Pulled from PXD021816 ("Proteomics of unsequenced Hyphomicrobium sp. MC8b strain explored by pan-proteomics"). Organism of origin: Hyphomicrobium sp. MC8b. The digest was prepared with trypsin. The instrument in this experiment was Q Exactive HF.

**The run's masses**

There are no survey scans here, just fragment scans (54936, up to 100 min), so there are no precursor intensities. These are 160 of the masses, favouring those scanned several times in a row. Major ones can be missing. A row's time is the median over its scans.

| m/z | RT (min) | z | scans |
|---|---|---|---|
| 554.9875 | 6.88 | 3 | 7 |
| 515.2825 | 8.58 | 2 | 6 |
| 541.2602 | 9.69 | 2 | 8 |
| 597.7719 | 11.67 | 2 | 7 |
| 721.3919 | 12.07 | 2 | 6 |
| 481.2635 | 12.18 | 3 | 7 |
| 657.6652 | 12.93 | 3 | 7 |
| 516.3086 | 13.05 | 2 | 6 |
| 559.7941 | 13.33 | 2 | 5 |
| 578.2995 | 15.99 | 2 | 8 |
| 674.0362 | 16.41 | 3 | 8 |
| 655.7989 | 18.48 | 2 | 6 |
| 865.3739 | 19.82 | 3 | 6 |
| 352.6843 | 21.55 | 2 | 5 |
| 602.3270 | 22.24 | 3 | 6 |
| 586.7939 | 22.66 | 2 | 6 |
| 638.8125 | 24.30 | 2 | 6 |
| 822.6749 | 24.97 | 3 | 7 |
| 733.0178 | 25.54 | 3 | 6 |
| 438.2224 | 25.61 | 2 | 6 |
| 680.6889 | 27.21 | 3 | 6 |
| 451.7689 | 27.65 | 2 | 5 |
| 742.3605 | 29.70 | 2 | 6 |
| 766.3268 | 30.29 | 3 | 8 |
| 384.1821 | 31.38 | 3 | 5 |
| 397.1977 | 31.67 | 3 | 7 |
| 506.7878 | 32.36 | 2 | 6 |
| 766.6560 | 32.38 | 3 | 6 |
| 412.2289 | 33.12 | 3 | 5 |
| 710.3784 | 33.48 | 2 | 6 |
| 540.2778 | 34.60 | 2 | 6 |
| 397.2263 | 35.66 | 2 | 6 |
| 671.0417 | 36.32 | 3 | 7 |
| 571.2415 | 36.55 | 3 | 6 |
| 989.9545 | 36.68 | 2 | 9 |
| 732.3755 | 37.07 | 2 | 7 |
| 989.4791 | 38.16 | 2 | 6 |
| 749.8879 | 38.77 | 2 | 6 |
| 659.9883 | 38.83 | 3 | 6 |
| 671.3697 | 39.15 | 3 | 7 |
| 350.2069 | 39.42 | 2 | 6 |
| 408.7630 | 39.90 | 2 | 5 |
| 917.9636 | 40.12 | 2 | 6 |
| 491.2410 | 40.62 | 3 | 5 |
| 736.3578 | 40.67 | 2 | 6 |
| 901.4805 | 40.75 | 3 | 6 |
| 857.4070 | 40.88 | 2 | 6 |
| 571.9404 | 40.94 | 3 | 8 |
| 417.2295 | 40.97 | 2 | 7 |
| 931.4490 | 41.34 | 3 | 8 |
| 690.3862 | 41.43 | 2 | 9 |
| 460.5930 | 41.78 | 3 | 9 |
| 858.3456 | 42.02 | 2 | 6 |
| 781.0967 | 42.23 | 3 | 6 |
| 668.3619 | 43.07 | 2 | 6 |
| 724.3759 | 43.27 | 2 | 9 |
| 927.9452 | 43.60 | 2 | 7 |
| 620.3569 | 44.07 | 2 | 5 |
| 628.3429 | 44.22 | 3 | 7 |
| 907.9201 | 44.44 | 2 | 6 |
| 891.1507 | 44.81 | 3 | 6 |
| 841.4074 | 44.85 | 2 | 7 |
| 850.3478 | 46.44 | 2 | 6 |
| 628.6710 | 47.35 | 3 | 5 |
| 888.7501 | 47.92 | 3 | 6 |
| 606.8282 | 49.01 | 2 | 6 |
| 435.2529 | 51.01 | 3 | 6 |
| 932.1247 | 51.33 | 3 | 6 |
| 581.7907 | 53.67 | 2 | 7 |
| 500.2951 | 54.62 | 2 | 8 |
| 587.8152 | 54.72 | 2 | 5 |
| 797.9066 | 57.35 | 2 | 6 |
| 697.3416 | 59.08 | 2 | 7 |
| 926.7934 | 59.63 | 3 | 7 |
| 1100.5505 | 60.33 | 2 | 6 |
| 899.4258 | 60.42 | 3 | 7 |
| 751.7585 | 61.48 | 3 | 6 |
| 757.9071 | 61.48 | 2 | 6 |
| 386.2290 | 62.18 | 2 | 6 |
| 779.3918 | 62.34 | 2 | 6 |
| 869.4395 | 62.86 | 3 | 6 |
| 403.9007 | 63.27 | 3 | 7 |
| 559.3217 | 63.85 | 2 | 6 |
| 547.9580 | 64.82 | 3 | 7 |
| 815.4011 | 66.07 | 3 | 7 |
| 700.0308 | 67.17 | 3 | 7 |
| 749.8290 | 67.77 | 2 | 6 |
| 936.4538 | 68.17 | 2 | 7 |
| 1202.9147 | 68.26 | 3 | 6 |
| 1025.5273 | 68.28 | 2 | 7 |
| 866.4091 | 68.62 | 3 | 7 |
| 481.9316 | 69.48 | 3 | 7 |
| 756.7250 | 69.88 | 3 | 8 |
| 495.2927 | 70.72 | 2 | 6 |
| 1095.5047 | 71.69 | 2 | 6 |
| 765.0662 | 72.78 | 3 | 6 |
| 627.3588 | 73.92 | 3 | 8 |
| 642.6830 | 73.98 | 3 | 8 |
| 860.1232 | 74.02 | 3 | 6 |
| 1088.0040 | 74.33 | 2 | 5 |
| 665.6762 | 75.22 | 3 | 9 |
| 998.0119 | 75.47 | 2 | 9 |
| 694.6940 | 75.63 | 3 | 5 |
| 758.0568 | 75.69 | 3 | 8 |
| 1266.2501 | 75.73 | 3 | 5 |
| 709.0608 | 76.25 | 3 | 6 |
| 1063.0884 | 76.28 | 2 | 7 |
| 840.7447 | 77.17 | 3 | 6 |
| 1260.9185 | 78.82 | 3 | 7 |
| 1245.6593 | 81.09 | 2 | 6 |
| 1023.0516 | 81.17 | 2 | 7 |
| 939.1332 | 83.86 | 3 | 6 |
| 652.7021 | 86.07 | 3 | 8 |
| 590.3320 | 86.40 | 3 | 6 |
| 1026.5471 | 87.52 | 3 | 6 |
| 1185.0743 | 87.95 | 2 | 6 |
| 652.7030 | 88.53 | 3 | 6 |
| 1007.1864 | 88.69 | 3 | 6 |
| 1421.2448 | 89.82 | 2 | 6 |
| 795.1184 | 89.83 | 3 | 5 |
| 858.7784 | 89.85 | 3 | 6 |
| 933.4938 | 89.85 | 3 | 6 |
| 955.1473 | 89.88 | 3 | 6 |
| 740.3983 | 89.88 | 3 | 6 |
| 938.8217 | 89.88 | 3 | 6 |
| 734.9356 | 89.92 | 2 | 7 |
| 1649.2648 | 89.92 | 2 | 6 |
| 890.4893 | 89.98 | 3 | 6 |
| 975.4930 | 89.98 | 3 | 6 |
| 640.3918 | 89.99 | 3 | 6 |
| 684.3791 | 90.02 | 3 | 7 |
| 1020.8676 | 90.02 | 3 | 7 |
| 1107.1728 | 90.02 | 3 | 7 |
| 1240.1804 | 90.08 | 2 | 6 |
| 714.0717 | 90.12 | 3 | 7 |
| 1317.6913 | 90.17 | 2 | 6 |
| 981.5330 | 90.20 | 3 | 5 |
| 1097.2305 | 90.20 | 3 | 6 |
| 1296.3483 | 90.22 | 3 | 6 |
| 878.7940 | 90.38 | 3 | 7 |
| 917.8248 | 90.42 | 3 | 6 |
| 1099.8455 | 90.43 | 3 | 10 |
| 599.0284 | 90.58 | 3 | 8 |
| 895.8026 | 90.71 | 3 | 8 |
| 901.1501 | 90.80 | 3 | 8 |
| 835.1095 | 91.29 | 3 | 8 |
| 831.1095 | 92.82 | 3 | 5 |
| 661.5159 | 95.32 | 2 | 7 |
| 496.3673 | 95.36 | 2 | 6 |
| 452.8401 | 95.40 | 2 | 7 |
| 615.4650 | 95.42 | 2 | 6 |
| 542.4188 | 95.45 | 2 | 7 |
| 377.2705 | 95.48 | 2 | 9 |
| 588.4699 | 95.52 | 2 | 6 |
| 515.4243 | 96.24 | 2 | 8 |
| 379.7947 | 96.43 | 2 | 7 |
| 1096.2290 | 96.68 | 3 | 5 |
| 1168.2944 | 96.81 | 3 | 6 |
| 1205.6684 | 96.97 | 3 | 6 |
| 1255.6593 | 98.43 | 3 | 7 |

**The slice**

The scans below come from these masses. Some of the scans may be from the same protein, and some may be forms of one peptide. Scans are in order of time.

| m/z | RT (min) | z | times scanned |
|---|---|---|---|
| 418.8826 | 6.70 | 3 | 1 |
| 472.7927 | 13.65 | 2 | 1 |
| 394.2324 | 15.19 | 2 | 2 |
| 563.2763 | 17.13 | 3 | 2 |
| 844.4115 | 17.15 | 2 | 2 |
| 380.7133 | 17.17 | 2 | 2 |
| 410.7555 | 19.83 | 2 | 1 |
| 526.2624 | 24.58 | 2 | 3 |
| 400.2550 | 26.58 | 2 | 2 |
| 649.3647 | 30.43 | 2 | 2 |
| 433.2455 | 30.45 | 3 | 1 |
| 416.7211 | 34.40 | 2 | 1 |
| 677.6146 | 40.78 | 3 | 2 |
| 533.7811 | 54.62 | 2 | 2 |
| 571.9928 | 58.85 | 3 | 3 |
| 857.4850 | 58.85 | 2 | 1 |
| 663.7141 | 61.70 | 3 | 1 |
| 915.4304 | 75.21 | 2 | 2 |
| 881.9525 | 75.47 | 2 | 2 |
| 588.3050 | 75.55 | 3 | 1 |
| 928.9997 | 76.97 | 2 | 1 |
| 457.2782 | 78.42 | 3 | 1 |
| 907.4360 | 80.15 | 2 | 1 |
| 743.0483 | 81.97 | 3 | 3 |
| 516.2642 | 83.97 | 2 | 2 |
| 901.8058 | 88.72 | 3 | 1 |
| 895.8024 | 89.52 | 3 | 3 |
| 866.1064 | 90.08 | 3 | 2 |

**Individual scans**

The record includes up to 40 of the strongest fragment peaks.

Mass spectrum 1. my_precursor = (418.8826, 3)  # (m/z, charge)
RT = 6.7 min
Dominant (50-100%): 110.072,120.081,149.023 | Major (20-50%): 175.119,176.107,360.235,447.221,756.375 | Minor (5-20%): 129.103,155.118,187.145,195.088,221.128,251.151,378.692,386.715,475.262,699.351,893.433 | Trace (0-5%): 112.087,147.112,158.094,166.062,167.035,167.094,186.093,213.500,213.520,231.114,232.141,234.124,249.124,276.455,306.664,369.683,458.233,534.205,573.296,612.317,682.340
Call: FTIHGSHDKGR (very high)
Source protein: Ribosomal protein L11 methyltransferase (prmA, A0A1I7MU45, Hyphomicrobium facile)
Annotation: 110.072 -> immonium H, 112.087 -> immonium R-NH3, 120.081 -> immonium F, 158.094 -> y1-NH3, 167.094 -> int. HG-CO, 175.119 -> y1, 195.088 -> int. HG, 221.128 -> a2, 231.114 -> b2-H2O, 232.141 -> y2, 249.124 -> b2, 251.151 -> int. IH, 306.664 -> y5^2, 360.235 -> y3, 369.683 -> y7-H2O^2, 378.692 -> y7^2, 447.221 -> y8^2, 458.233 -> y4-NH3, 475.262 -> y4, 612.317 -> y5, 699.351 -> y6, 756.375 -> y7, 893.433 -> y8

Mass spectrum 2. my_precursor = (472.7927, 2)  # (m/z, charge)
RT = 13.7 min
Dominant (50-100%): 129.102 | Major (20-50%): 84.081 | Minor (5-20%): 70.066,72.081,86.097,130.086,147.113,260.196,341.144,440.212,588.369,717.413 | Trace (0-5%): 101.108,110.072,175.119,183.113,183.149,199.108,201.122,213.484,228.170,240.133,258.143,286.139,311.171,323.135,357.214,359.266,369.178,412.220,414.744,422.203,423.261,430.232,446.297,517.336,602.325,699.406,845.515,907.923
Call: VKEAASVLK (very high)
Source protein: a variant or close relative of Alanine--tRNA ligase (alaS, N0B5V1, Hyphomicrobium denitrificans)
Annotation: 72.081 -> immonium V, 84.081 -> immonium K-NH3, 86.097 -> immonium L/I, 101.108 -> immonium K, 129.102 -> y1-H2O, 130.086 -> y1-NH3, 147.113 -> y1, 228.170 -> b2, 240.133 -> int. ASV-H2O, 258.143 -> int. ASV, 260.196 -> y2, 357.214 -> b3, 359.266 -> y3, 414.744 -> y8-NH3^2, 423.261 -> y8^2, 446.297 -> y4, 517.336 -> y5, 588.369 -> y6, 699.406 -> y7-H2O, 717.413 -> y7, 845.515 -> y8

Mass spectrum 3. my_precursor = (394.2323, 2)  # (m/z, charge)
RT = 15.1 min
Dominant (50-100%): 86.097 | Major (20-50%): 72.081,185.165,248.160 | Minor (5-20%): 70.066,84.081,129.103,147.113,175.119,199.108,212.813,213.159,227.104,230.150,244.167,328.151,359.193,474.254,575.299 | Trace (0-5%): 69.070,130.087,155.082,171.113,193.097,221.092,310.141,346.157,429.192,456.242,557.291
Call: IVTPETK (high)
Annotation: 70.066 -> immonium P, 72.081 -> immonium V, 84.081 -> immonium K-NH3, 86.097 -> immonium L/I, 129.103 -> y1-H2O, 130.087 -> y1-NH3, 147.113 -> y1, 171.113 -> int. TP-CO, 185.165 -> a2, 199.108 -> int. TP, 213.159 -> b2, 227.104 -> int. PE, 230.150 -> y2-H2O, 248.160 -> y2, 310.141 -> int. TPE-H2O, 328.151 -> int. TPE, 359.193 -> y3-H2O, 456.242 -> y4-H2O, 474.254 -> y4, 557.291 -> y5-H2O, 575.299 -> y5

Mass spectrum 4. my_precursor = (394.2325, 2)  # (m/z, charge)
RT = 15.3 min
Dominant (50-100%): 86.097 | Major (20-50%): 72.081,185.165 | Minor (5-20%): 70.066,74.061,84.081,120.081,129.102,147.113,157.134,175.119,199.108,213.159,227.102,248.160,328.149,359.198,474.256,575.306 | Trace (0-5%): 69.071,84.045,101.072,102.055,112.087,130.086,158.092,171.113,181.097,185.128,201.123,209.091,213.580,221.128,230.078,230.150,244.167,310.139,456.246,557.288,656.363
Same precursor as scan 3 and at about the same time. Recurring here: that scan's b2, y1, y2, y4 and y5.
Call: IVTPETK (high)
Annotation: 70.066 -> immonium P, 72.081 -> immonium V, 74.061 -> immonium T, 84.045 -> immonium E-H2O, 84.081 -> immonium K-NH3, 86.097 -> immonium L/I, 102.055 -> immonium E, 129.102 -> y1-H2O, 130.086 -> y1-NH3, 147.113 -> y1, 171.113 -> int. TP-CO, 181.097 -> int. TP-H2O, 185.165 -> a2, 199.108 -> int. TP, 201.123 -> int. VT, 209.091 -> int. PE-H2O, 213.159 -> b2, 227.102 -> int. PE, 230.150 -> y2-H2O, 248.160 -> y2, 310.139 -> int. TPE-H2O, 328.149 -> int. TPE, 456.246 -> y4-H2O, 474.256 -> y4, 557.288 -> y5-H2O, 575.306 -> y5, 656.363 -> y6-H2O

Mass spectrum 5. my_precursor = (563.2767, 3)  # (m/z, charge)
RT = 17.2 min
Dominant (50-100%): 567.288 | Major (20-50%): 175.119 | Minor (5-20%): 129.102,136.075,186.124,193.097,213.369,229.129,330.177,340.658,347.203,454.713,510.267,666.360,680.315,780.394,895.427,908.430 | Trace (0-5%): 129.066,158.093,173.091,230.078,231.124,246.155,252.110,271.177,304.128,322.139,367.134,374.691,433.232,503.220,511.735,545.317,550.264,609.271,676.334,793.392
Call: AGGKHNDLDNVGYTAR (very high)
Source protein: Alanine--tRNA ligase (alaS, N0B5V1, Hyphomicrobium denitrificans)
Annotation: 129.066 -> b2, 136.075 -> immonium Y, 158.093 -> a3, 173.091 -> int. TA, 175.119 -> y1, 186.124 -> int. GK, 229.129 -> y2-NH3, 230.078 -> int. ND, 246.155 -> y2, 252.110 -> int. HN, 304.128 -> int. GYT-H2O, 322.139 -> int. GYT, 330.177 -> y3-NH3, 340.658 -> b7^2, 347.203 -> y3, 367.134 -> int. HND, 433.232 -> b5-H2O, 454.713 -> b9^2, 503.220 -> b10-NH3^2, 510.267 -> y4, 511.735 -> b10^2, 550.264 -> y5-NH3, 567.288 -> y5, 666.360 -> y6, 680.315 -> b7, 780.394 -> y7, 793.392 -> b8, 895.427 -> y8, 908.430 -> b9

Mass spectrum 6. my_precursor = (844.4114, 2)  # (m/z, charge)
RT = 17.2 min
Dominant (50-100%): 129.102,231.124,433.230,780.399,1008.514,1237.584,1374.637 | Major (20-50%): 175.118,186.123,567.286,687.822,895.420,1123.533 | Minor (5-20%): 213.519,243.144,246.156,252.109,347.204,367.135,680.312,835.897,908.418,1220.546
The same neutral mass as scan 5, at another charge and at about the same time. The peaks in common include that scan's b7, b9, y1, y2, y3, y5, y7 and y8.
Call: AGGKHNDLDNVGYTAR (very high)
Source protein: Alanine--tRNA ligase (alaS, N0B5V1, Hyphomicrobium denitrificans)
Annotation: 175.118 -> y1, 186.123 -> int. GK, 243.144 -> int. GGK, 246.156 -> y2, 252.109 -> int. HN, 347.204 -> y3, 367.135 -> int. HND, 433.230 -> b5-H2O, 567.286 -> y5, 680.312 -> b7, 687.822 -> y12^2, 780.399 -> y7, 835.897 -> precursor-NH3^2, 895.420 -> y8, 908.418 -> b9, 1008.514 -> y9, 1123.533 -> y10, 1220.546 -> y11-NH3, 1237.584 -> y11, 1374.637 -> y12

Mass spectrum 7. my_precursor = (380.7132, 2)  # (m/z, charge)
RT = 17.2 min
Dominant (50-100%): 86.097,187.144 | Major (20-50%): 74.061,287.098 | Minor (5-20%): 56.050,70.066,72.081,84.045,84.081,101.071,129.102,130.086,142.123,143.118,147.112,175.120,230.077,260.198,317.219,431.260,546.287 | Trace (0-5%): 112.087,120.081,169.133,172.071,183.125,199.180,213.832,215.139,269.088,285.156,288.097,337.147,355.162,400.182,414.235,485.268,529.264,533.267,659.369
Call: TLDNGLK (very high)
Source protein: Alanine--tRNA ligase (alaS, N0B5V1, Hyphomicrobium denitrificans)
Annotation: 74.061 -> a1, 84.081 -> immonium K-NH3, 86.097 -> immonium L/I, 129.102 -> y1-H2O, 130.086 -> y1-NH3, 147.112 -> y1, 172.071 -> int. NG, 187.144 -> a2, 215.139 -> b2, 230.077 -> int. DN, 260.198 -> y2, 285.156 -> int. NGL, 287.098 -> int. DNG, 317.219 -> y3, 400.182 -> int. LDNG, 414.235 -> y4-NH3, 431.260 -> y4, 529.264 -> y5-NH3, 546.287 -> y5, 659.369 -> y6

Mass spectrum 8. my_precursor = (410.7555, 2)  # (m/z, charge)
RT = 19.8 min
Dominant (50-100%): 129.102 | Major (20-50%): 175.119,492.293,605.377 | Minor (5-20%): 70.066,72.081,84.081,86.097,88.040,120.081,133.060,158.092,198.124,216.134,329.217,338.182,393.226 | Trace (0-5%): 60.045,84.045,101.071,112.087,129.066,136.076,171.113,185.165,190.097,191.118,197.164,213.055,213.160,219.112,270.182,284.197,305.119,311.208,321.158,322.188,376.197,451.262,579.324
Call: KSLGFLR (very low) / KSLGFIR (very low)
Source protein: a variant or close relative of Uncharacterized conserved protein, heparinase superfamily (SAMN04488557_3487, A0A1I7NTV8, Hyphomicrobium facile), if the peptide is right
Annotation (top candidate): 60.045 -> immonium S, 84.081 -> immonium K-NH3, 86.097 -> immonium L/I, 112.087 -> immonium R-NH3, 120.081 -> immonium F, 158.092 -> y1-NH3, 175.119 -> y1, 198.124 -> b2-H2O, 216.134 -> b2, 311.208 -> b3-H2O, 329.217 -> b3, 492.293 -> y4, 605.377 -> y5

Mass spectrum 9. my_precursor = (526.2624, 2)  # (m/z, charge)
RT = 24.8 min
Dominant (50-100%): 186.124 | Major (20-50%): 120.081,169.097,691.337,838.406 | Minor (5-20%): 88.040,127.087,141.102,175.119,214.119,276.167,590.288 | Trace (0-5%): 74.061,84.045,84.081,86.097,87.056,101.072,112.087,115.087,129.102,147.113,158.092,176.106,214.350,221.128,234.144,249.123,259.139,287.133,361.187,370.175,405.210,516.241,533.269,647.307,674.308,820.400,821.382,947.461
Call: NVFTGQETR (very high)
Source protein: Alanine--tRNA ligase (alaS, N0B5V1, Hyphomicrobium denitrificans)
Annotation: 74.061 -> immonium T, 84.045 -> immonium E-H2O, 87.056 -> a1, 101.072 -> immonium Q, 112.087 -> immonium R-NH3, 120.081 -> immonium F, 158.092 -> y1-NH3, 175.119 -> y1, 186.124 -> a2, 214.119 -> b2, 221.128 -> int. FT-CO, 249.123 -> int. FT, 259.139 -> y2-NH3, 276.167 -> y2, 287.133 -> y5-NH3^2, 361.187 -> b3, 405.210 -> y3, 516.241 -> y4-NH3, 533.269 -> y4, 590.288 -> y5, 674.308 -> y6-NH3, 691.337 -> y6, 820.400 -> y7-H2O, 821.382 -> y7-NH3, 838.406 -> y7

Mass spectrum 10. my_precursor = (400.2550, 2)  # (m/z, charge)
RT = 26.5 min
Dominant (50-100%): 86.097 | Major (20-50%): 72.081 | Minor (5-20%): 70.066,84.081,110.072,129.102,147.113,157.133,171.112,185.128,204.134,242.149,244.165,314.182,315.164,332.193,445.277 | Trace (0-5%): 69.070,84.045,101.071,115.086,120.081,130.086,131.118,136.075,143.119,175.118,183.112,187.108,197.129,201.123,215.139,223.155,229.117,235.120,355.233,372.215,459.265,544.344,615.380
Call: IAAVLQGK (very high)
Source protein: Alanine--tRNA ligase (alaS, N0B5V1, Hyphomicrobium denitrificans)
Annotation: 72.081 -> immonium V, 84.045 -> immonium Q-NH3, 84.081 -> immonium K-NH3, 86.097 -> immonium L/I, 101.071 -> immonium Q, 129.102 -> y1-H2O, 130.086 -> y1-NH3, 143.119 -> int. AV-CO, 147.113 -> y1, 157.133 -> a2, 171.112 -> int. AV, 185.128 -> b2, 187.108 -> y2-NH3, 204.134 -> y2, 242.149 -> int. LQ, 314.182 -> y3-H2O, 315.164 -> y3-NH3, 332.193 -> y3, 355.233 -> b4, 445.277 -> y4, 544.344 -> y5, 615.380 -> y6

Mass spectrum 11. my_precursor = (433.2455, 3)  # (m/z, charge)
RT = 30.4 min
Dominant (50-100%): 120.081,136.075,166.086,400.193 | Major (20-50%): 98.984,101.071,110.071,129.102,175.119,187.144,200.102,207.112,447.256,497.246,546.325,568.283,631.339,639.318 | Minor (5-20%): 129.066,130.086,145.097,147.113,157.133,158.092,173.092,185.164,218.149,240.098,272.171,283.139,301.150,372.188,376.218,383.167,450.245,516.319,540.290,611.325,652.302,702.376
Call: RAGDPAAIVAASAK (very high)
Source protein: UDP-glucose 4-epimerase (HYPDE_36898, N0BF52, Hyphomicrobium denitrificans)
Annotation: 129.102 -> y1-H2O, 130.086 -> y1-NH3, 147.113 -> y1, 218.149 -> y2, 301.150 -> int. AASA, 376.218 -> y4, 383.167 -> b4-NH3, 400.193 -> b4, 447.256 -> y5, 497.246 -> b5, 540.290 -> a6, 546.325 -> y6, 568.283 -> b6, 611.325 -> a7, 639.318 -> b7

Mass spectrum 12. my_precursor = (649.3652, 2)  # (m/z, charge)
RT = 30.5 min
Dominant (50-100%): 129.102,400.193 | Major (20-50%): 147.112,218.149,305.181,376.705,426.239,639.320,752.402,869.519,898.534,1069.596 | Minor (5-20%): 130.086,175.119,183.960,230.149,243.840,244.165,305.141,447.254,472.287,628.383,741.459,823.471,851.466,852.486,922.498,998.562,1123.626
The same neutral mass as scan 11, at another charge and at about the same time. Recurring here: that scan's b4, b7, y1, y2 and y5.
Call: RAGDPAAIVAASAK (very high)
Source protein: UDP-glucose 4-epimerase (HYPDE_36898, N0BF52, Hyphomicrobium denitrificans)
Annotation: 129.102 -> y1-H2O, 130.086 -> y1-NH3, 147.112 -> y1, 218.149 -> y2, 305.181 -> y3, 376.705 -> b8^2, 400.193 -> b4, 426.239 -> b9^2, 447.254 -> y5, 639.320 -> b7, 752.402 -> b8, 823.471 -> a9, 851.466 -> b9, 898.534 -> y10
Likely co-fragmented peptide: TKAEQLGVPISR (2+), giving 175.119 -> y1, 230.149 -> b2, 472.287 -> y4, 741.459 -> y7, 869.519 -> y8, 998.562 -> y9, 1069.596 -> y10

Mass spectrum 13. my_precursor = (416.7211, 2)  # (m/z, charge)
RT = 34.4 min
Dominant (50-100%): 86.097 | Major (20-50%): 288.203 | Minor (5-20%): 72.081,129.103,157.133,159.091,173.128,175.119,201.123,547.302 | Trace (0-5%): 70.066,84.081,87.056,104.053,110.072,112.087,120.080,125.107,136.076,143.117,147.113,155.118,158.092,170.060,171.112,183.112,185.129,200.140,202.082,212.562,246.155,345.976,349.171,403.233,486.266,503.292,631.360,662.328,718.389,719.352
Call: LGDGMLAR (very high)
Source protein: Uncharacterized conserved protein, heparinase superfamily (SAMN04488557_3487, A0A1I7NTV8, Hyphomicrobium facile)
Annotation: 86.097 -> immonium L/I, 104.053 -> immonium M, 112.087 -> immonium R-NH3, 143.117 -> a2, 157.133 -> int. LA-CO, 158.092 -> y1-NH3, 171.112 -> b2, 175.119 -> y1, 185.129 -> int. LA, 246.155 -> y2, 547.302 -> y5, 662.328 -> y6, 719.352 -> y7

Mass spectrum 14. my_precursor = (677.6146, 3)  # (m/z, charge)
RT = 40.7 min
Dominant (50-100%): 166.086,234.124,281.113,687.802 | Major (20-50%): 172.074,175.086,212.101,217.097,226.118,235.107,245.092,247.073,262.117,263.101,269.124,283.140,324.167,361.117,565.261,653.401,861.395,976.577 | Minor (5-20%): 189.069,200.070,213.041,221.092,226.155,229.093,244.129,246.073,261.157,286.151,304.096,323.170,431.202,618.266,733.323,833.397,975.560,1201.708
Call: KDAGHSHGAPGGGMGGMGGMDF (high)
Annotation: 166.086 -> y1, 172.074 -> int. GGG, 212.101 -> int. PGG, 226.118 -> b2-H2O, 244.129 -> b2, 263.101 -> y2-H2O, 269.124 -> int. PGGG, 281.113 -> y2, 283.140 -> int. GAPG, 304.096 -> int. GMD, 361.117 -> int. GGMD, 431.202 -> b9^2, 565.261 -> b13^2, 687.802 -> b16^2, 833.397 -> a9, 861.395 -> b9

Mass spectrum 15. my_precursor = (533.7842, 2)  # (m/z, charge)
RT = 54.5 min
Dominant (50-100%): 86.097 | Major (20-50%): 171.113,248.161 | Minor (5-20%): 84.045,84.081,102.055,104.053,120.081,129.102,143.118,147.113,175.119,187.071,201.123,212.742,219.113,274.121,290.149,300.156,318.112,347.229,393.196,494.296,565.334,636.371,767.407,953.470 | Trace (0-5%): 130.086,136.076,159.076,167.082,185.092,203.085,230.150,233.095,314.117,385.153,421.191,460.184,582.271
Call: LGEMAAFVTK (very high)
Source protein: Thiol-disulfide isomerase or thioredoxin (SAMN04488557_0050, A0A1I7MTI4, Hyphomicrobium facile)
Annotation: 84.045 -> immonium E-H2O, 84.081 -> immonium K-NH3, 86.097 -> immonium L/I, 102.055 -> immonium E, 104.053 -> immonium M, 120.081 -> immonium F, 129.102 -> y1-H2O, 130.086 -> y1-NH3, 143.118 -> a2, 147.113 -> y1, 159.076 -> int. GE-CO, 171.113 -> b2, 187.071 -> int. GE, 201.123 -> int. VT, 203.085 -> int. MA, 219.113 -> int. AF, 230.150 -> y2-H2O, 248.161 -> y2, 274.121 -> int. MAA, 290.149 -> int. AAF, 300.156 -> b3, 318.112 -> int. GEM, 347.229 -> y3, 421.191 -> int. MAAF, 494.296 -> y4, 565.334 -> y5, 636.371 -> y6, 767.407 -> y7, 953.470 -> y9

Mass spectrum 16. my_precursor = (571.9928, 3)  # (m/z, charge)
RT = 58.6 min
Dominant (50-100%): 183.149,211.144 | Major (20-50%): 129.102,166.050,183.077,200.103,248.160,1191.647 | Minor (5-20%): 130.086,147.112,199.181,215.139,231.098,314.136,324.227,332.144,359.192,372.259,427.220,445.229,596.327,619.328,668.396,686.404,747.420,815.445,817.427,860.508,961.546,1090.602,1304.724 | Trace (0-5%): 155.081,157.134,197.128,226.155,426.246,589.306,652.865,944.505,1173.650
Call: AQPLITETLKLEETK (very high)
Source protein: Alanine--tRNA ligase (alaS, N0B5V1, Hyphomicrobium denitrificans)
Annotation: 129.102 -> y1-H2O, 130.086 -> y1-NH3, 147.112 -> y1, 183.077 -> b2-NH3, 200.103 -> b2, 248.160 -> y2, 314.136 -> int. TET-H2O, 324.227 -> int. PLI, 332.144 -> int. TET, 359.192 -> y3-H2O, 445.229 -> int. ITET, 596.327 -> y10^2, 619.328 -> y5, 652.865 -> y11^2, 747.420 -> y6, 860.508 -> y7, 961.546 -> y8, 1090.602 -> y9, 1173.650 -> y10-H2O, 1191.647 -> y10, 1304.724 -> y11

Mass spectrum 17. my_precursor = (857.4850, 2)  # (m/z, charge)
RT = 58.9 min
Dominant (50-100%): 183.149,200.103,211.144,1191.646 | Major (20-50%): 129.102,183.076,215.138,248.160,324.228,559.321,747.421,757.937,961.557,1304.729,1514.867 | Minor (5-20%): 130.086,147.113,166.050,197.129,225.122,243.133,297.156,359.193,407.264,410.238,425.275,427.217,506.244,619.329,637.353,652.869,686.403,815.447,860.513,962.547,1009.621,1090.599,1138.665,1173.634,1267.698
The same neutral mass as scan 16, in a different charge state and at about the same time. The peaks in common include scan 16's y5, y6, y7, y8, y9, y10, y11 and y11^2.
Call: AQPLITETLKLEETK (very high)
Source protein: Alanine--tRNA ligase (alaS, N0B5V1, Hyphomicrobium denitrificans)
Annotation: 129.102 -> y1-H2O, 130.086 -> y1-NH3, 147.113 -> y1, 183.076 -> b2-NH3, 183.149 -> int. PL-CO, 197.129 -> int. IT-H2O, 200.103 -> b2, 211.144 -> int. PL, 215.138 -> int. IT, 225.122 -> int. LE-H2O, 243.133 -> int. LE, 248.160 -> y2, 297.156 -> b3, 324.228 -> int. PLI, 359.193 -> y3-H2O, 410.238 -> b4, 425.275 -> int. PLIT, 506.244 -> y4, 619.329 -> y5, 652.869 -> y11^2, 747.421 -> y6, 757.937 -> y13^2, 860.513 -> y7, 961.557 -> y8, 1090.599 -> y9, 1173.634 -> y10-H2O, 1191.646 -> y10, 1304.729 -> y11, 1514.867 -> y13

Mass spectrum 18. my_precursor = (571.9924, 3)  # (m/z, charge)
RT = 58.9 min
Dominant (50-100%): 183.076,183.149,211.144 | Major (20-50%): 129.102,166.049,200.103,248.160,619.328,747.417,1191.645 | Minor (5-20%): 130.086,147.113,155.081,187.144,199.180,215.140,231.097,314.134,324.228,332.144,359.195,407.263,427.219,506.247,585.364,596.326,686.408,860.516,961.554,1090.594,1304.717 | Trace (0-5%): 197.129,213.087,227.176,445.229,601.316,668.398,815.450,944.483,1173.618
Same neutral mass as scan 17, at another charge and at about the same time. The peaks in common include scan 17's y4, y5, y6, y7, y8, y9, y10 and y11.
Call: AQPLITETLKLEETK (very high)
Source protein: Alanine--tRNA ligase (alaS, N0B5V1, Hyphomicrobium denitrificans)
Annotation: 129.102 -> y1-H2O, 130.086 -> y1-NH3, 147.113 -> y1, 183.076 -> b2-NH3, 183.149 -> int. PL-CO, 187.144 -> int. IT-CO, 197.129 -> int. IT-H2O, 199.180 -> int. LI-CO, 200.103 -> b2, 211.144 -> int. PL, 213.087 -> int. TE-H2O, 215.140 -> int. IT, 227.176 -> int. LI, 231.097 -> int. TE, 248.160 -> y2, 314.134 -> int. TET-H2O, 324.228 -> int. PLI, 332.144 -> int. TET, 359.195 -> y3-H2O, 445.229 -> int. ITET, 506.247 -> y4, 596.326 -> y10^2, 601.316 -> y5-H2O, 619.328 -> y5, 747.417 -> y6, 860.516 -> y7, 961.554 -> y8, 1090.594 -> y9, 1191.645 -> y10, 1304.717 -> y11

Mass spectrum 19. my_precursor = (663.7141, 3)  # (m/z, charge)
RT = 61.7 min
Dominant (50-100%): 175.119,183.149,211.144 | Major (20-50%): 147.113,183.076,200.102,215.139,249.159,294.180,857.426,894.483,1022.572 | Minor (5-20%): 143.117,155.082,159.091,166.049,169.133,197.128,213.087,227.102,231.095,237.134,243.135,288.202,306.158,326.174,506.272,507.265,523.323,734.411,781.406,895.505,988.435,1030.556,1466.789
Against scan 16, this peptide measures about 275.16 Da heavier. Shared peaks include scan 16's b2 and y1. Shifted by that mass: that scan's y5 to 894.483 (y7 here), y6 to 1022.572 (y8 here).
Call: AQPLITETLKLEETKFK (very high)
Source protein: Alanine--tRNA ligase (alaS, N0B5V1, Hyphomicrobium denitrificans)
Annotation: 147.113 -> y1, 183.076 -> b2-NH3, 200.102 -> b2, 294.180 -> y2, 523.323 -> b5, 781.406 -> y6, 894.483 -> y7, 895.505 -> y15^2, 1022.572 -> y8, 1466.789 -> b13

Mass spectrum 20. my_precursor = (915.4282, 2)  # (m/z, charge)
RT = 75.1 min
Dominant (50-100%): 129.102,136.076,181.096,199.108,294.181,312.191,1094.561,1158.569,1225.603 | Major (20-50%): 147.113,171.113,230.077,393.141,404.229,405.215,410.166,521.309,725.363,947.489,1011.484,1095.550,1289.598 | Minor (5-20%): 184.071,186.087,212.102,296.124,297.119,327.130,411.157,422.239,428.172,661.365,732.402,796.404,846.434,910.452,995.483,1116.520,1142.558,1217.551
Call: NDPTLMFTNAGM[Oxidation]VQFK (very high)
Source protein: Alanine--tRNA ligase (alaS, N0B5V1, Hyphomicrobium denitrificans)
Annotation: 129.102 -> y1-H2O, 147.113 -> y1, 171.113 -> int. PT-CO, 181.096 -> int. PT-H2O, 186.087 -> int. NA, 199.108 -> int. PT, 230.077 -> b2, 294.181 -> y2, 312.191 -> int. PTL, 327.130 -> b3, 404.229 -> y3-H2O, 405.215 -> y3-NH3, 410.166 -> b4-H2O, 411.157 -> b4-NH3, 422.239 -> y3, 428.172 -> b4, 521.309 -> y4, 661.365 -> y6-CH4SO, 725.363 -> y6, 732.402 -> y7-CH4SO, 796.404 -> y7, 910.452 -> y8, 947.489 -> y9-CH4SO, 1011.484 -> y9, 1094.561 -> y10-CH4SO, 1158.569 -> y10, 1225.603 -> y11-CH4SO, 1289.598 -> y11

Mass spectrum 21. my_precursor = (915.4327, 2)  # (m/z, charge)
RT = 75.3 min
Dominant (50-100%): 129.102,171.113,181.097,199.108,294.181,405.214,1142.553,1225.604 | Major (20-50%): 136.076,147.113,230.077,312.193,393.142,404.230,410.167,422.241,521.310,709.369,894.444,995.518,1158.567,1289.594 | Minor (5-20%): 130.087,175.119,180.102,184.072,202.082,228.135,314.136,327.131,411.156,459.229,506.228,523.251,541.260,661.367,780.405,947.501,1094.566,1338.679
Same precursor as scan 20 and at about the same time. A modification may sit on another residue here, which would move the fragments between the two sites. Recurring here: that scan's b2, b3, y1, y2, y3, y4 and y11.
Call: NDPTLM[Oxidation]FTNAGMVQFK (very high)
Source protein: Alanine--tRNA ligase (alaS, N0B5V1, Hyphomicrobium denitrificans)
Annotation: 129.102 -> y1-H2O, 130.087 -> y1-NH3, 147.113 -> y1, 171.113 -> int. PT-CO, 181.097 -> int. PT-H2O, 199.108 -> int. PT, 202.082 -> a2, 228.135 -> int. VQ, 230.077 -> b2, 294.181 -> y2, 312.193 -> int. PTL, 314.136 -> int. DPT, 327.131 -> b3, 404.230 -> y3-H2O, 405.214 -> y3-NH3, 410.167 -> b4-H2O, 411.156 -> b4-NH3, 422.241 -> y3, 459.229 -> int. PTLM[Oxidation], 521.310 -> y4, 523.251 -> b5-H2O, 541.260 -> b5, 709.369 -> y6, 780.405 -> y7, 894.444 -> y8, 1142.553 -> y10, 1225.604 -> y11-CH4SO, 1289.594 -> y11, 1338.679 -> y12-CH4SO

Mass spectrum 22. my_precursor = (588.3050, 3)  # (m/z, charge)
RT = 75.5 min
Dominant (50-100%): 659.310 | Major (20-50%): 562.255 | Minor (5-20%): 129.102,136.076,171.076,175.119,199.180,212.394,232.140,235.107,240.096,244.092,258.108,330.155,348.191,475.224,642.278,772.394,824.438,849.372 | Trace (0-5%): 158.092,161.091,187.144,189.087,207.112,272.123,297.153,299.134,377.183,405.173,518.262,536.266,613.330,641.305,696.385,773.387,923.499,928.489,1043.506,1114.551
Call: STSFLIADGVLPSNEGR (very high)
Source protein: Alanine--tRNA ligase (alaS, N0B5V1, Hyphomicrobium denitrificans)
Annotation: 158.092 -> y1-NH3, 161.091 -> a2, 171.076 -> b2-H2O, 175.119 -> y1, 189.087 -> b2, 207.112 -> int. SF-CO, 232.140 -> y2, 235.107 -> int. SF, 244.092 -> int. NE, 258.108 -> b3-H2O, 272.123 -> int. DGV, 299.134 -> int. PSN, 330.155 -> y6^2, 348.191 -> int. SFL, 405.173 -> b4-H2O, 475.224 -> y4, 518.262 -> b5-H2O, 536.266 -> b5, 562.255 -> y5, 641.305 -> y6-H2O, 642.278 -> y6-NH3, 659.310 -> y6, 772.394 -> y7, 928.489 -> y9, 1043.506 -> y10, 1114.551 -> y11

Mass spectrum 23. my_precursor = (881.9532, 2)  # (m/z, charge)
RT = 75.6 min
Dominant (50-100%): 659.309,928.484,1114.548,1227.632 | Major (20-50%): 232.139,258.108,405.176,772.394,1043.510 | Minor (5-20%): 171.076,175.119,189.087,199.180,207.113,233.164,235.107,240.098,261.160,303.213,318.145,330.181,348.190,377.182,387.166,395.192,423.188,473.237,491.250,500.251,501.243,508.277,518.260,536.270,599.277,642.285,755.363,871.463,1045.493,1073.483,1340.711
The same neutral mass as scan 22, in a different charge state and at about the same time. Recurring here: that scan's b5, y1, y2, y6, y7, y9, y10 and y11.
Call: STSFLIADGVLPSNEGR (very high)
Source protein: Alanine--tRNA ligase (alaS, N0B5V1, Hyphomicrobium denitrificans)
Annotation: 171.076 -> b2-H2O, 175.119 -> y1, 189.087 -> b2, 207.113 -> int. SF-CO, 232.139 -> y2, 233.164 -> int. FL-CO, 235.107 -> int. SF, 258.108 -> b3-H2O, 261.160 -> int. FL, 330.181 -> int. SFL-H2O, 348.190 -> int. SFL, 395.192 -> a4, 405.176 -> b4-H2O, 423.188 -> b4, 508.277 -> a5, 518.260 -> b5-H2O, 536.270 -> b5, 642.285 -> y6-NH3, 659.309 -> y6, 755.363 -> y7-NH3, 772.394 -> y7, 871.463 -> y8, 928.484 -> y9, 1043.510 -> y10, 1114.548 -> y11, 1227.632 -> y12, 1340.711 -> y13

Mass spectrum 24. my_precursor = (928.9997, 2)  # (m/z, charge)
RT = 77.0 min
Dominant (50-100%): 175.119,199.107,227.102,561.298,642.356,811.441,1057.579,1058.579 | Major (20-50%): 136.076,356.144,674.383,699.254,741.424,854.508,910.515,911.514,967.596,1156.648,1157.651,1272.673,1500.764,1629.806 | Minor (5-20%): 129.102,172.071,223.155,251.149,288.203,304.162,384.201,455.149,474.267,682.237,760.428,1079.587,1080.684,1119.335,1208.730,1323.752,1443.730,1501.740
Call: YAGNGADQILIVPQELR (very high)
Source protein: Uncharacterized conserved protein, heparinase superfamily (SAMN04488557_3487, A0A1I7NTV8, Hyphomicrobium facile)
Annotation: 136.076 -> immonium Y, 175.119 -> y1, 288.203 -> y2, 642.356 -> y5, 741.424 -> y6, 854.508 -> y7, 967.596 -> y8, 1080.684 -> y9, 1208.730 -> y10, 1323.752 -> y11

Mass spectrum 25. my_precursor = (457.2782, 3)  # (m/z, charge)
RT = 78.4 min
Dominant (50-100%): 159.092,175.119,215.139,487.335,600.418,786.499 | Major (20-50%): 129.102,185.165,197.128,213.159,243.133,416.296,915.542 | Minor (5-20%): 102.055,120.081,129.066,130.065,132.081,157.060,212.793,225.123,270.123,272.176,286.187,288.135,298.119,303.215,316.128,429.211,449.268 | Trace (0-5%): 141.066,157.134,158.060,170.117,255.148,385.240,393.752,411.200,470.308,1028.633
Call: ELVLEWIALKR (very high)
Source protein: Uncharacterized conserved protein, heparinase superfamily (SAMN04488557_3487, A0A1I7NTV8, Hyphomicrobium facile)
Annotation: 102.055 -> a1, 159.092 -> immonium W, 175.119 -> y1, 185.165 -> int. LV-CO, 213.159 -> int. LV, 215.139 -> a2, 225.123 -> b2-H2O, 243.133 -> b2, 286.187 -> y2-NH3, 288.135 -> int. EW-CO, 298.119 -> int. EW-H2O, 303.215 -> y2, 316.128 -> int. EW, 385.240 -> y6-NH3^2, 393.752 -> y6^2, 411.200 -> int. LEW-H2O, 416.296 -> y3, 429.211 -> int. LEW, 449.268 -> y7-H2O^2, 470.308 -> y4-NH3, 487.335 -> y4, 600.418 -> y5, 786.499 -> y6, 915.542 -> y7, 1028.633 -> y8

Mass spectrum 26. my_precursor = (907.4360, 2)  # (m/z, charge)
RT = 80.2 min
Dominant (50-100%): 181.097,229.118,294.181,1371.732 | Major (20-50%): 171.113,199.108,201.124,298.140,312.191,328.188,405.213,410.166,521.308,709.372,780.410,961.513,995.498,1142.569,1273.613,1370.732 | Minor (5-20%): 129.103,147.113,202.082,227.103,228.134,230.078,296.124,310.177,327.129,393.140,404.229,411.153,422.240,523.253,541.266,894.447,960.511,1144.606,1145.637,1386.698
Compared with scan 20, this peptide measures about 15.98 Da lighter. Recurring here: that scan's b2, b3, y1, y2, y3 and y4. Shifted by that mass: scan 20's y6 to 709.372, y7 to 780.410, y8 to 894.447, y9 to 995.498, y10 to 1142.569.
Call: NDPTLMFTNAGMVQFK (very high)
Source protein: Alanine--tRNA ligase (alaS, N0B5V1, Hyphomicrobium denitrificans)
Annotation: 129.103 -> y1-H2O, 147.113 -> y1, 171.113 -> int. PT-CO, 181.097 -> int. PT-H2O, 199.108 -> int. PT, 202.082 -> a2, 228.134 -> int. VQ, 230.078 -> b2, 294.181 -> y2, 312.191 -> int. PTL, 327.129 -> b3, 404.229 -> y3-H2O, 405.213 -> y3-NH3, 410.166 -> b4-H2O, 411.153 -> b4-NH3, 422.240 -> y3, 521.308 -> y4, 523.253 -> b5-H2O, 541.266 -> b5, 709.372 -> y6, 780.410 -> y7, 894.447 -> y8, 995.498 -> y9, 1142.569 -> y10, 1273.613 -> y11, 1386.698 -> y12

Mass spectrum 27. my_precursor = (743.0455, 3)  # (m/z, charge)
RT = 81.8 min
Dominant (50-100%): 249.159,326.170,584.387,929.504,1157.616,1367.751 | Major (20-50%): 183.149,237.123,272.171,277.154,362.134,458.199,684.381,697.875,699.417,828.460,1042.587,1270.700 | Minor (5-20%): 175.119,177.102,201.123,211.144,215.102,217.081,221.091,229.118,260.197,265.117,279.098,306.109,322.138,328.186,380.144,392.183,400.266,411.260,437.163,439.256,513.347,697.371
Call: LYDTYGFPLDLTEDALKPR (very high)
Source protein: Alanine--tRNA ligase (alaS, N0B5V1, Hyphomicrobium denitrificans)
Annotation: 175.119 -> y1, 183.149 -> int. PL-CO, 201.123 -> int. LD-CO, 211.144 -> int. PL, 217.081 -> int. DT, 221.091 -> int. YG, 229.118 -> int. LD, 237.123 -> int. TY-CO, 249.159 -> a2, 265.117 -> int. TY, 272.171 -> y2, 277.154 -> b2, 279.098 -> int. YD, 322.138 -> int. TYG, 326.170 -> int. PLD, 362.134 -> int. YDT-H2O, 380.144 -> int. YDT, 392.183 -> b3, 400.266 -> y3, 437.163 -> int. DTYG, 439.256 -> int. PLDL, 513.347 -> y4, 584.387 -> y5, 684.381 -> y12^2, 699.417 -> y6, 828.460 -> y7, 929.504 -> y8, 1042.587 -> y9, 1157.616 -> y10, 1270.700 -> y11, 1367.751 -> y12

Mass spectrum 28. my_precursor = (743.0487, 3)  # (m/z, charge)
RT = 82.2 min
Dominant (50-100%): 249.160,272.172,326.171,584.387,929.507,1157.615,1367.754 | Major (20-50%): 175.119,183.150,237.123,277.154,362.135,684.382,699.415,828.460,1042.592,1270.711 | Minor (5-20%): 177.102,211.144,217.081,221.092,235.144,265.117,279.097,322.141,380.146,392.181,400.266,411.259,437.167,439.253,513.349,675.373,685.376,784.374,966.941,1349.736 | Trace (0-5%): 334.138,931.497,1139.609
Same precursor as scan 27 and at about the same time. Shared peaks include that scan's y6, y7, y8, y9, y10, y11, y12 and y12^2.
Call: LYDTYGFPLDLTEDALKPR (very high)
Source protein: Alanine--tRNA ligase (alaS, N0B5V1, Hyphomicrobium denitrificans)
Annotation: 175.119 -> y1, 183.150 -> int. PL-CO, 211.144 -> int. PL, 217.081 -> int. DT, 221.092 -> int. YG, 237.123 -> int. TY-CO, 249.160 -> a2, 265.117 -> int. TY, 272.172 -> y2, 277.154 -> b2, 279.097 -> int. YD, 322.141 -> int. TYG, 326.171 -> int. PLD, 362.135 -> int. YDT-H2O, 380.146 -> int. YDT, 392.181 -> b3, 400.266 -> y3, 437.167 -> int. DTYG, 439.253 -> int. PLDL, 513.349 -> y4, 584.387 -> y5, 675.373 -> y12-H2O^2, 684.382 -> y12^2, 699.415 -> y6, 828.460 -> y7, 929.507 -> y8, 1042.592 -> y9, 1139.609 -> y10-H2O, 1157.615 -> y10, 1270.711 -> y11, 1349.736 -> y12-H2O, 1367.754 -> y12

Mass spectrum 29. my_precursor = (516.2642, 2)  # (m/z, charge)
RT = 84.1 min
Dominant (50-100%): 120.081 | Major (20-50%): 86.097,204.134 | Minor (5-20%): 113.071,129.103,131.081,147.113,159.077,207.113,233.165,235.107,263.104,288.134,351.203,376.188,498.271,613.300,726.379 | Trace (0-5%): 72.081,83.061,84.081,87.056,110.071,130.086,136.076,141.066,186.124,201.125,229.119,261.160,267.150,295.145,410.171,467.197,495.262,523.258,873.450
Call: ASFLDFFGK (very high)
Source protein: a variant or close relative of Alanine--tRNA ligase (alaS, N0B5V1, Hyphomicrobium denitrificans)
Annotation: 84.081 -> immonium K-NH3, 86.097 -> immonium L/I, 120.081 -> immonium F, 129.103 -> y1-H2O, 130.086 -> y1-NH3, 131.081 -> a2, 141.066 -> b2-H2O, 147.113 -> y1, 159.077 -> b2, 186.124 -> y2-H2O, 201.125 -> int. LD-CO, 204.134 -> y2, 207.113 -> int. SF-CO, 229.119 -> int. LD, 233.165 -> int. FL-CO, 235.107 -> int. SF, 261.160 -> int. FL, 263.104 -> int. DF, 267.150 -> int. FF-CO, 288.134 -> b3-H2O, 295.145 -> int. FF, 351.203 -> y3, 376.188 -> int. FLD, 410.171 -> int. DFF, 467.197 -> int. DFFG, 498.271 -> y4, 523.258 -> int. FLDF, 613.300 -> y5, 726.379 -> y6, 873.450 -> y7

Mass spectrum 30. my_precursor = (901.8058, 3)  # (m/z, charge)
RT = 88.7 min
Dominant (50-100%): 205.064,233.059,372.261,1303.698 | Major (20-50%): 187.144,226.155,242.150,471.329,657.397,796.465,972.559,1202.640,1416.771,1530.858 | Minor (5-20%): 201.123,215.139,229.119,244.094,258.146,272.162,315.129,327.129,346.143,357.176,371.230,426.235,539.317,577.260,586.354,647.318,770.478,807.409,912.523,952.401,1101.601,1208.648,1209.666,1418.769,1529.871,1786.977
Call: not identified

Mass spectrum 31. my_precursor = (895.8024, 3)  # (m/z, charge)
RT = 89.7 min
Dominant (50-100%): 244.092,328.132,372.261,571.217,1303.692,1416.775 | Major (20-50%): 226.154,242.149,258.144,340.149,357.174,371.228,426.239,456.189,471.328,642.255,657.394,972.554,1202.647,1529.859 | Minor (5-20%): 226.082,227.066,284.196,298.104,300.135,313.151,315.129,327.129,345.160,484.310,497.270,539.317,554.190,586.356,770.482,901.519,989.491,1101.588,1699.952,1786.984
Call: C[Pyro-carbamidomethyl]ALQDAASVSGLLITTEAMIADVPKK (moderate)
Source protein: Chaperonin GroEL (groEL, A0A1I7MYD5, Hyphomicrobium facile), if the peptide is right
Annotation: 226.154 -> int. PK, 242.149 -> int. LQ, 244.092 -> int. QD, 258.144 -> int. ASV, 284.196 -> int. GLL, 300.135 -> a3, 315.129 -> int. QDA, 328.132 -> b3, 357.174 -> int. LQD, 371.228 -> int. SGLL, 372.261 -> y3, 456.189 -> b4, 471.328 -> y4, 554.190 -> b5-NH3, 571.217 -> b5, 586.356 -> y5, 642.255 -> b6, 657.394 -> y6, 770.482 -> y7, 901.519 -> y8, 972.554 -> y9, 1101.588 -> y10, 1202.647 -> y11, 1303.692 -> y12, 1416.775 -> y13, 1529.859 -> y14, 1699.952 -> y16, 1786.984 -> y17

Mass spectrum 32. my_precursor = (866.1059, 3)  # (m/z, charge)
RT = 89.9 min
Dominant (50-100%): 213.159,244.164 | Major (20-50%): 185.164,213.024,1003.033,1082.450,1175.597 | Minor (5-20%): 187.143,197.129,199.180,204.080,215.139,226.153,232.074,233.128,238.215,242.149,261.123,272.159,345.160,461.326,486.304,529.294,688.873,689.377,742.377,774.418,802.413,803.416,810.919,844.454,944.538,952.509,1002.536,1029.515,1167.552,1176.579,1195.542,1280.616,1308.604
Call: C[Carbamidomethyl]ALQDAASVSGLLITTEAMIADVPK and a sodium ion in place of a proton (+21.982 Da), position not fixed by the fragments (low)
Source protein: Chaperonin GroEL (groEL, A0A1I7MYD5, Hyphomicrobium facile), if the peptide is right
Annotation: 204.080 -> a2, 226.153 -> y2-H2O, 232.074 -> b2, 244.164 -> y2, 345.160 -> b3, 529.294 -> y5, 844.454 -> y8, 1082.450 -> b11, 1175.597 -> y11, 1195.542 -> b12, 1280.616 -> a13, 1308.604 -> b13

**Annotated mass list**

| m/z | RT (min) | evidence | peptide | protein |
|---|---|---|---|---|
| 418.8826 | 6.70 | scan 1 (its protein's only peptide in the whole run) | FTIHGSHDKGR | prmA (rests on one peptide) |
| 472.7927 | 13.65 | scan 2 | VKEAASVLK | a variant or close relative of alaS |
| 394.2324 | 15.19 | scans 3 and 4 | IVTPETK | - |
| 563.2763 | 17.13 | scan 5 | AGGKHNDLDNVGYTAR | alaS |
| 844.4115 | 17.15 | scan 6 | AGGKHNDLDNVGYTAR | alaS |
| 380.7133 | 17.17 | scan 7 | TLDNGLK | alaS |
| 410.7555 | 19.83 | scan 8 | KSLGFLR (only a guess) | a variant or close relative of Uncharacterized conserved protein, heparinase superfamily (A0A1I7NTV8), if the peptide is right |
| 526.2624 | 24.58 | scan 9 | NVFTGQETR | alaS |
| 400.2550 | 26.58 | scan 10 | IAAVLQGK | alaS |
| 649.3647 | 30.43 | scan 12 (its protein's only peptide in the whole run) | RAGDPAAIVAASAK | UDP-glucose 4-epimerase (N0BF52) (rests on one peptide) |
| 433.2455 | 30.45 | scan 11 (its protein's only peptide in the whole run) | RAGDPAAIVAASAK | UDP-glucose 4-epimerase (N0BF52) (rests on one peptide) |
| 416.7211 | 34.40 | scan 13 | LGDGMLAR | Uncharacterized conserved protein, heparinase superfamily (A0A1I7NTV8) |
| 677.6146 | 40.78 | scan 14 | KDAGHSHGAPGGGMGGMGGMDF | - |
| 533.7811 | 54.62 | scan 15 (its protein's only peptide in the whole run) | LGEMAAFVTK | Thiol-disulfide isomerase or thioredoxin (A0A1I7MTI4) (rests on one peptide) |
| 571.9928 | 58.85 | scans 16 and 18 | AQPLITETLKLEETK | alaS |
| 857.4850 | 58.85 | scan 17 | AQPLITETLKLEETK | alaS |
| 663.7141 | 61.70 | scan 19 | AQPLITETLKLEETKFK | alaS |
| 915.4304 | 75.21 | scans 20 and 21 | NDPTLMFTNAGM[Oxidation]VQFK | alaS |
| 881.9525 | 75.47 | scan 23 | STSFLIADGVLPSNEGR | alaS |
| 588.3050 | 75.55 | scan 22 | STSFLIADGVLPSNEGR | alaS |
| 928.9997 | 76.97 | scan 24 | YAGNGADQILIVPQELR | Uncharacterized conserved protein, heparinase superfamily (A0A1I7NTV8) |
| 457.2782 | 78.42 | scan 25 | ELVLEWIALKR | Uncharacterized conserved protein, heparinase superfamily (A0A1I7NTV8) |
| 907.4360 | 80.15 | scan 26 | NDPTLMFTNAGMVQFK | alaS |
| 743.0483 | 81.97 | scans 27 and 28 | LYDTYGFPLDLTEDALKPR | alaS |
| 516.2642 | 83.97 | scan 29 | ASFLDFFGK | a variant or close relative of alaS |
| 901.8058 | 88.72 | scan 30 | unassigned | - |
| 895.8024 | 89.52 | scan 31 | C[Pyro-carbamidomethyl]ALQDAASVSGLLITTEAMIADVPKK (uncertain) | groEL, if the peptide is right |
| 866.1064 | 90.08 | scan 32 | C[Carbamidomethyl]ALQDAASVSGLLITTEAMIADVPK with a sodium ion in place of a proton (+21.982 Da) (unlocalised) (only a guess) | groEL, if the peptide is right |

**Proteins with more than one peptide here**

- Scans 2, 5, 6, 7, 9, 10, 16, 17, 18, 19, 20, 21, 22, 23, 26, 27, 28 and 29: 11 peptides of Alanine--tRNA ligase (alaS, N0B5V1, Hyphomicrobium denitrificans) or of its close relatives.
- Scans 13, 24 and 25: 3 peptides of Uncharacterized conserved protein, heparinase superfamily (SAMN04488557_3487, A0A1I7NTV8, Hyphomicrobium facile). These scans cover residues 37-53, 119-129 and 282-289 of its 572 residues. Scan 8 may belong here too.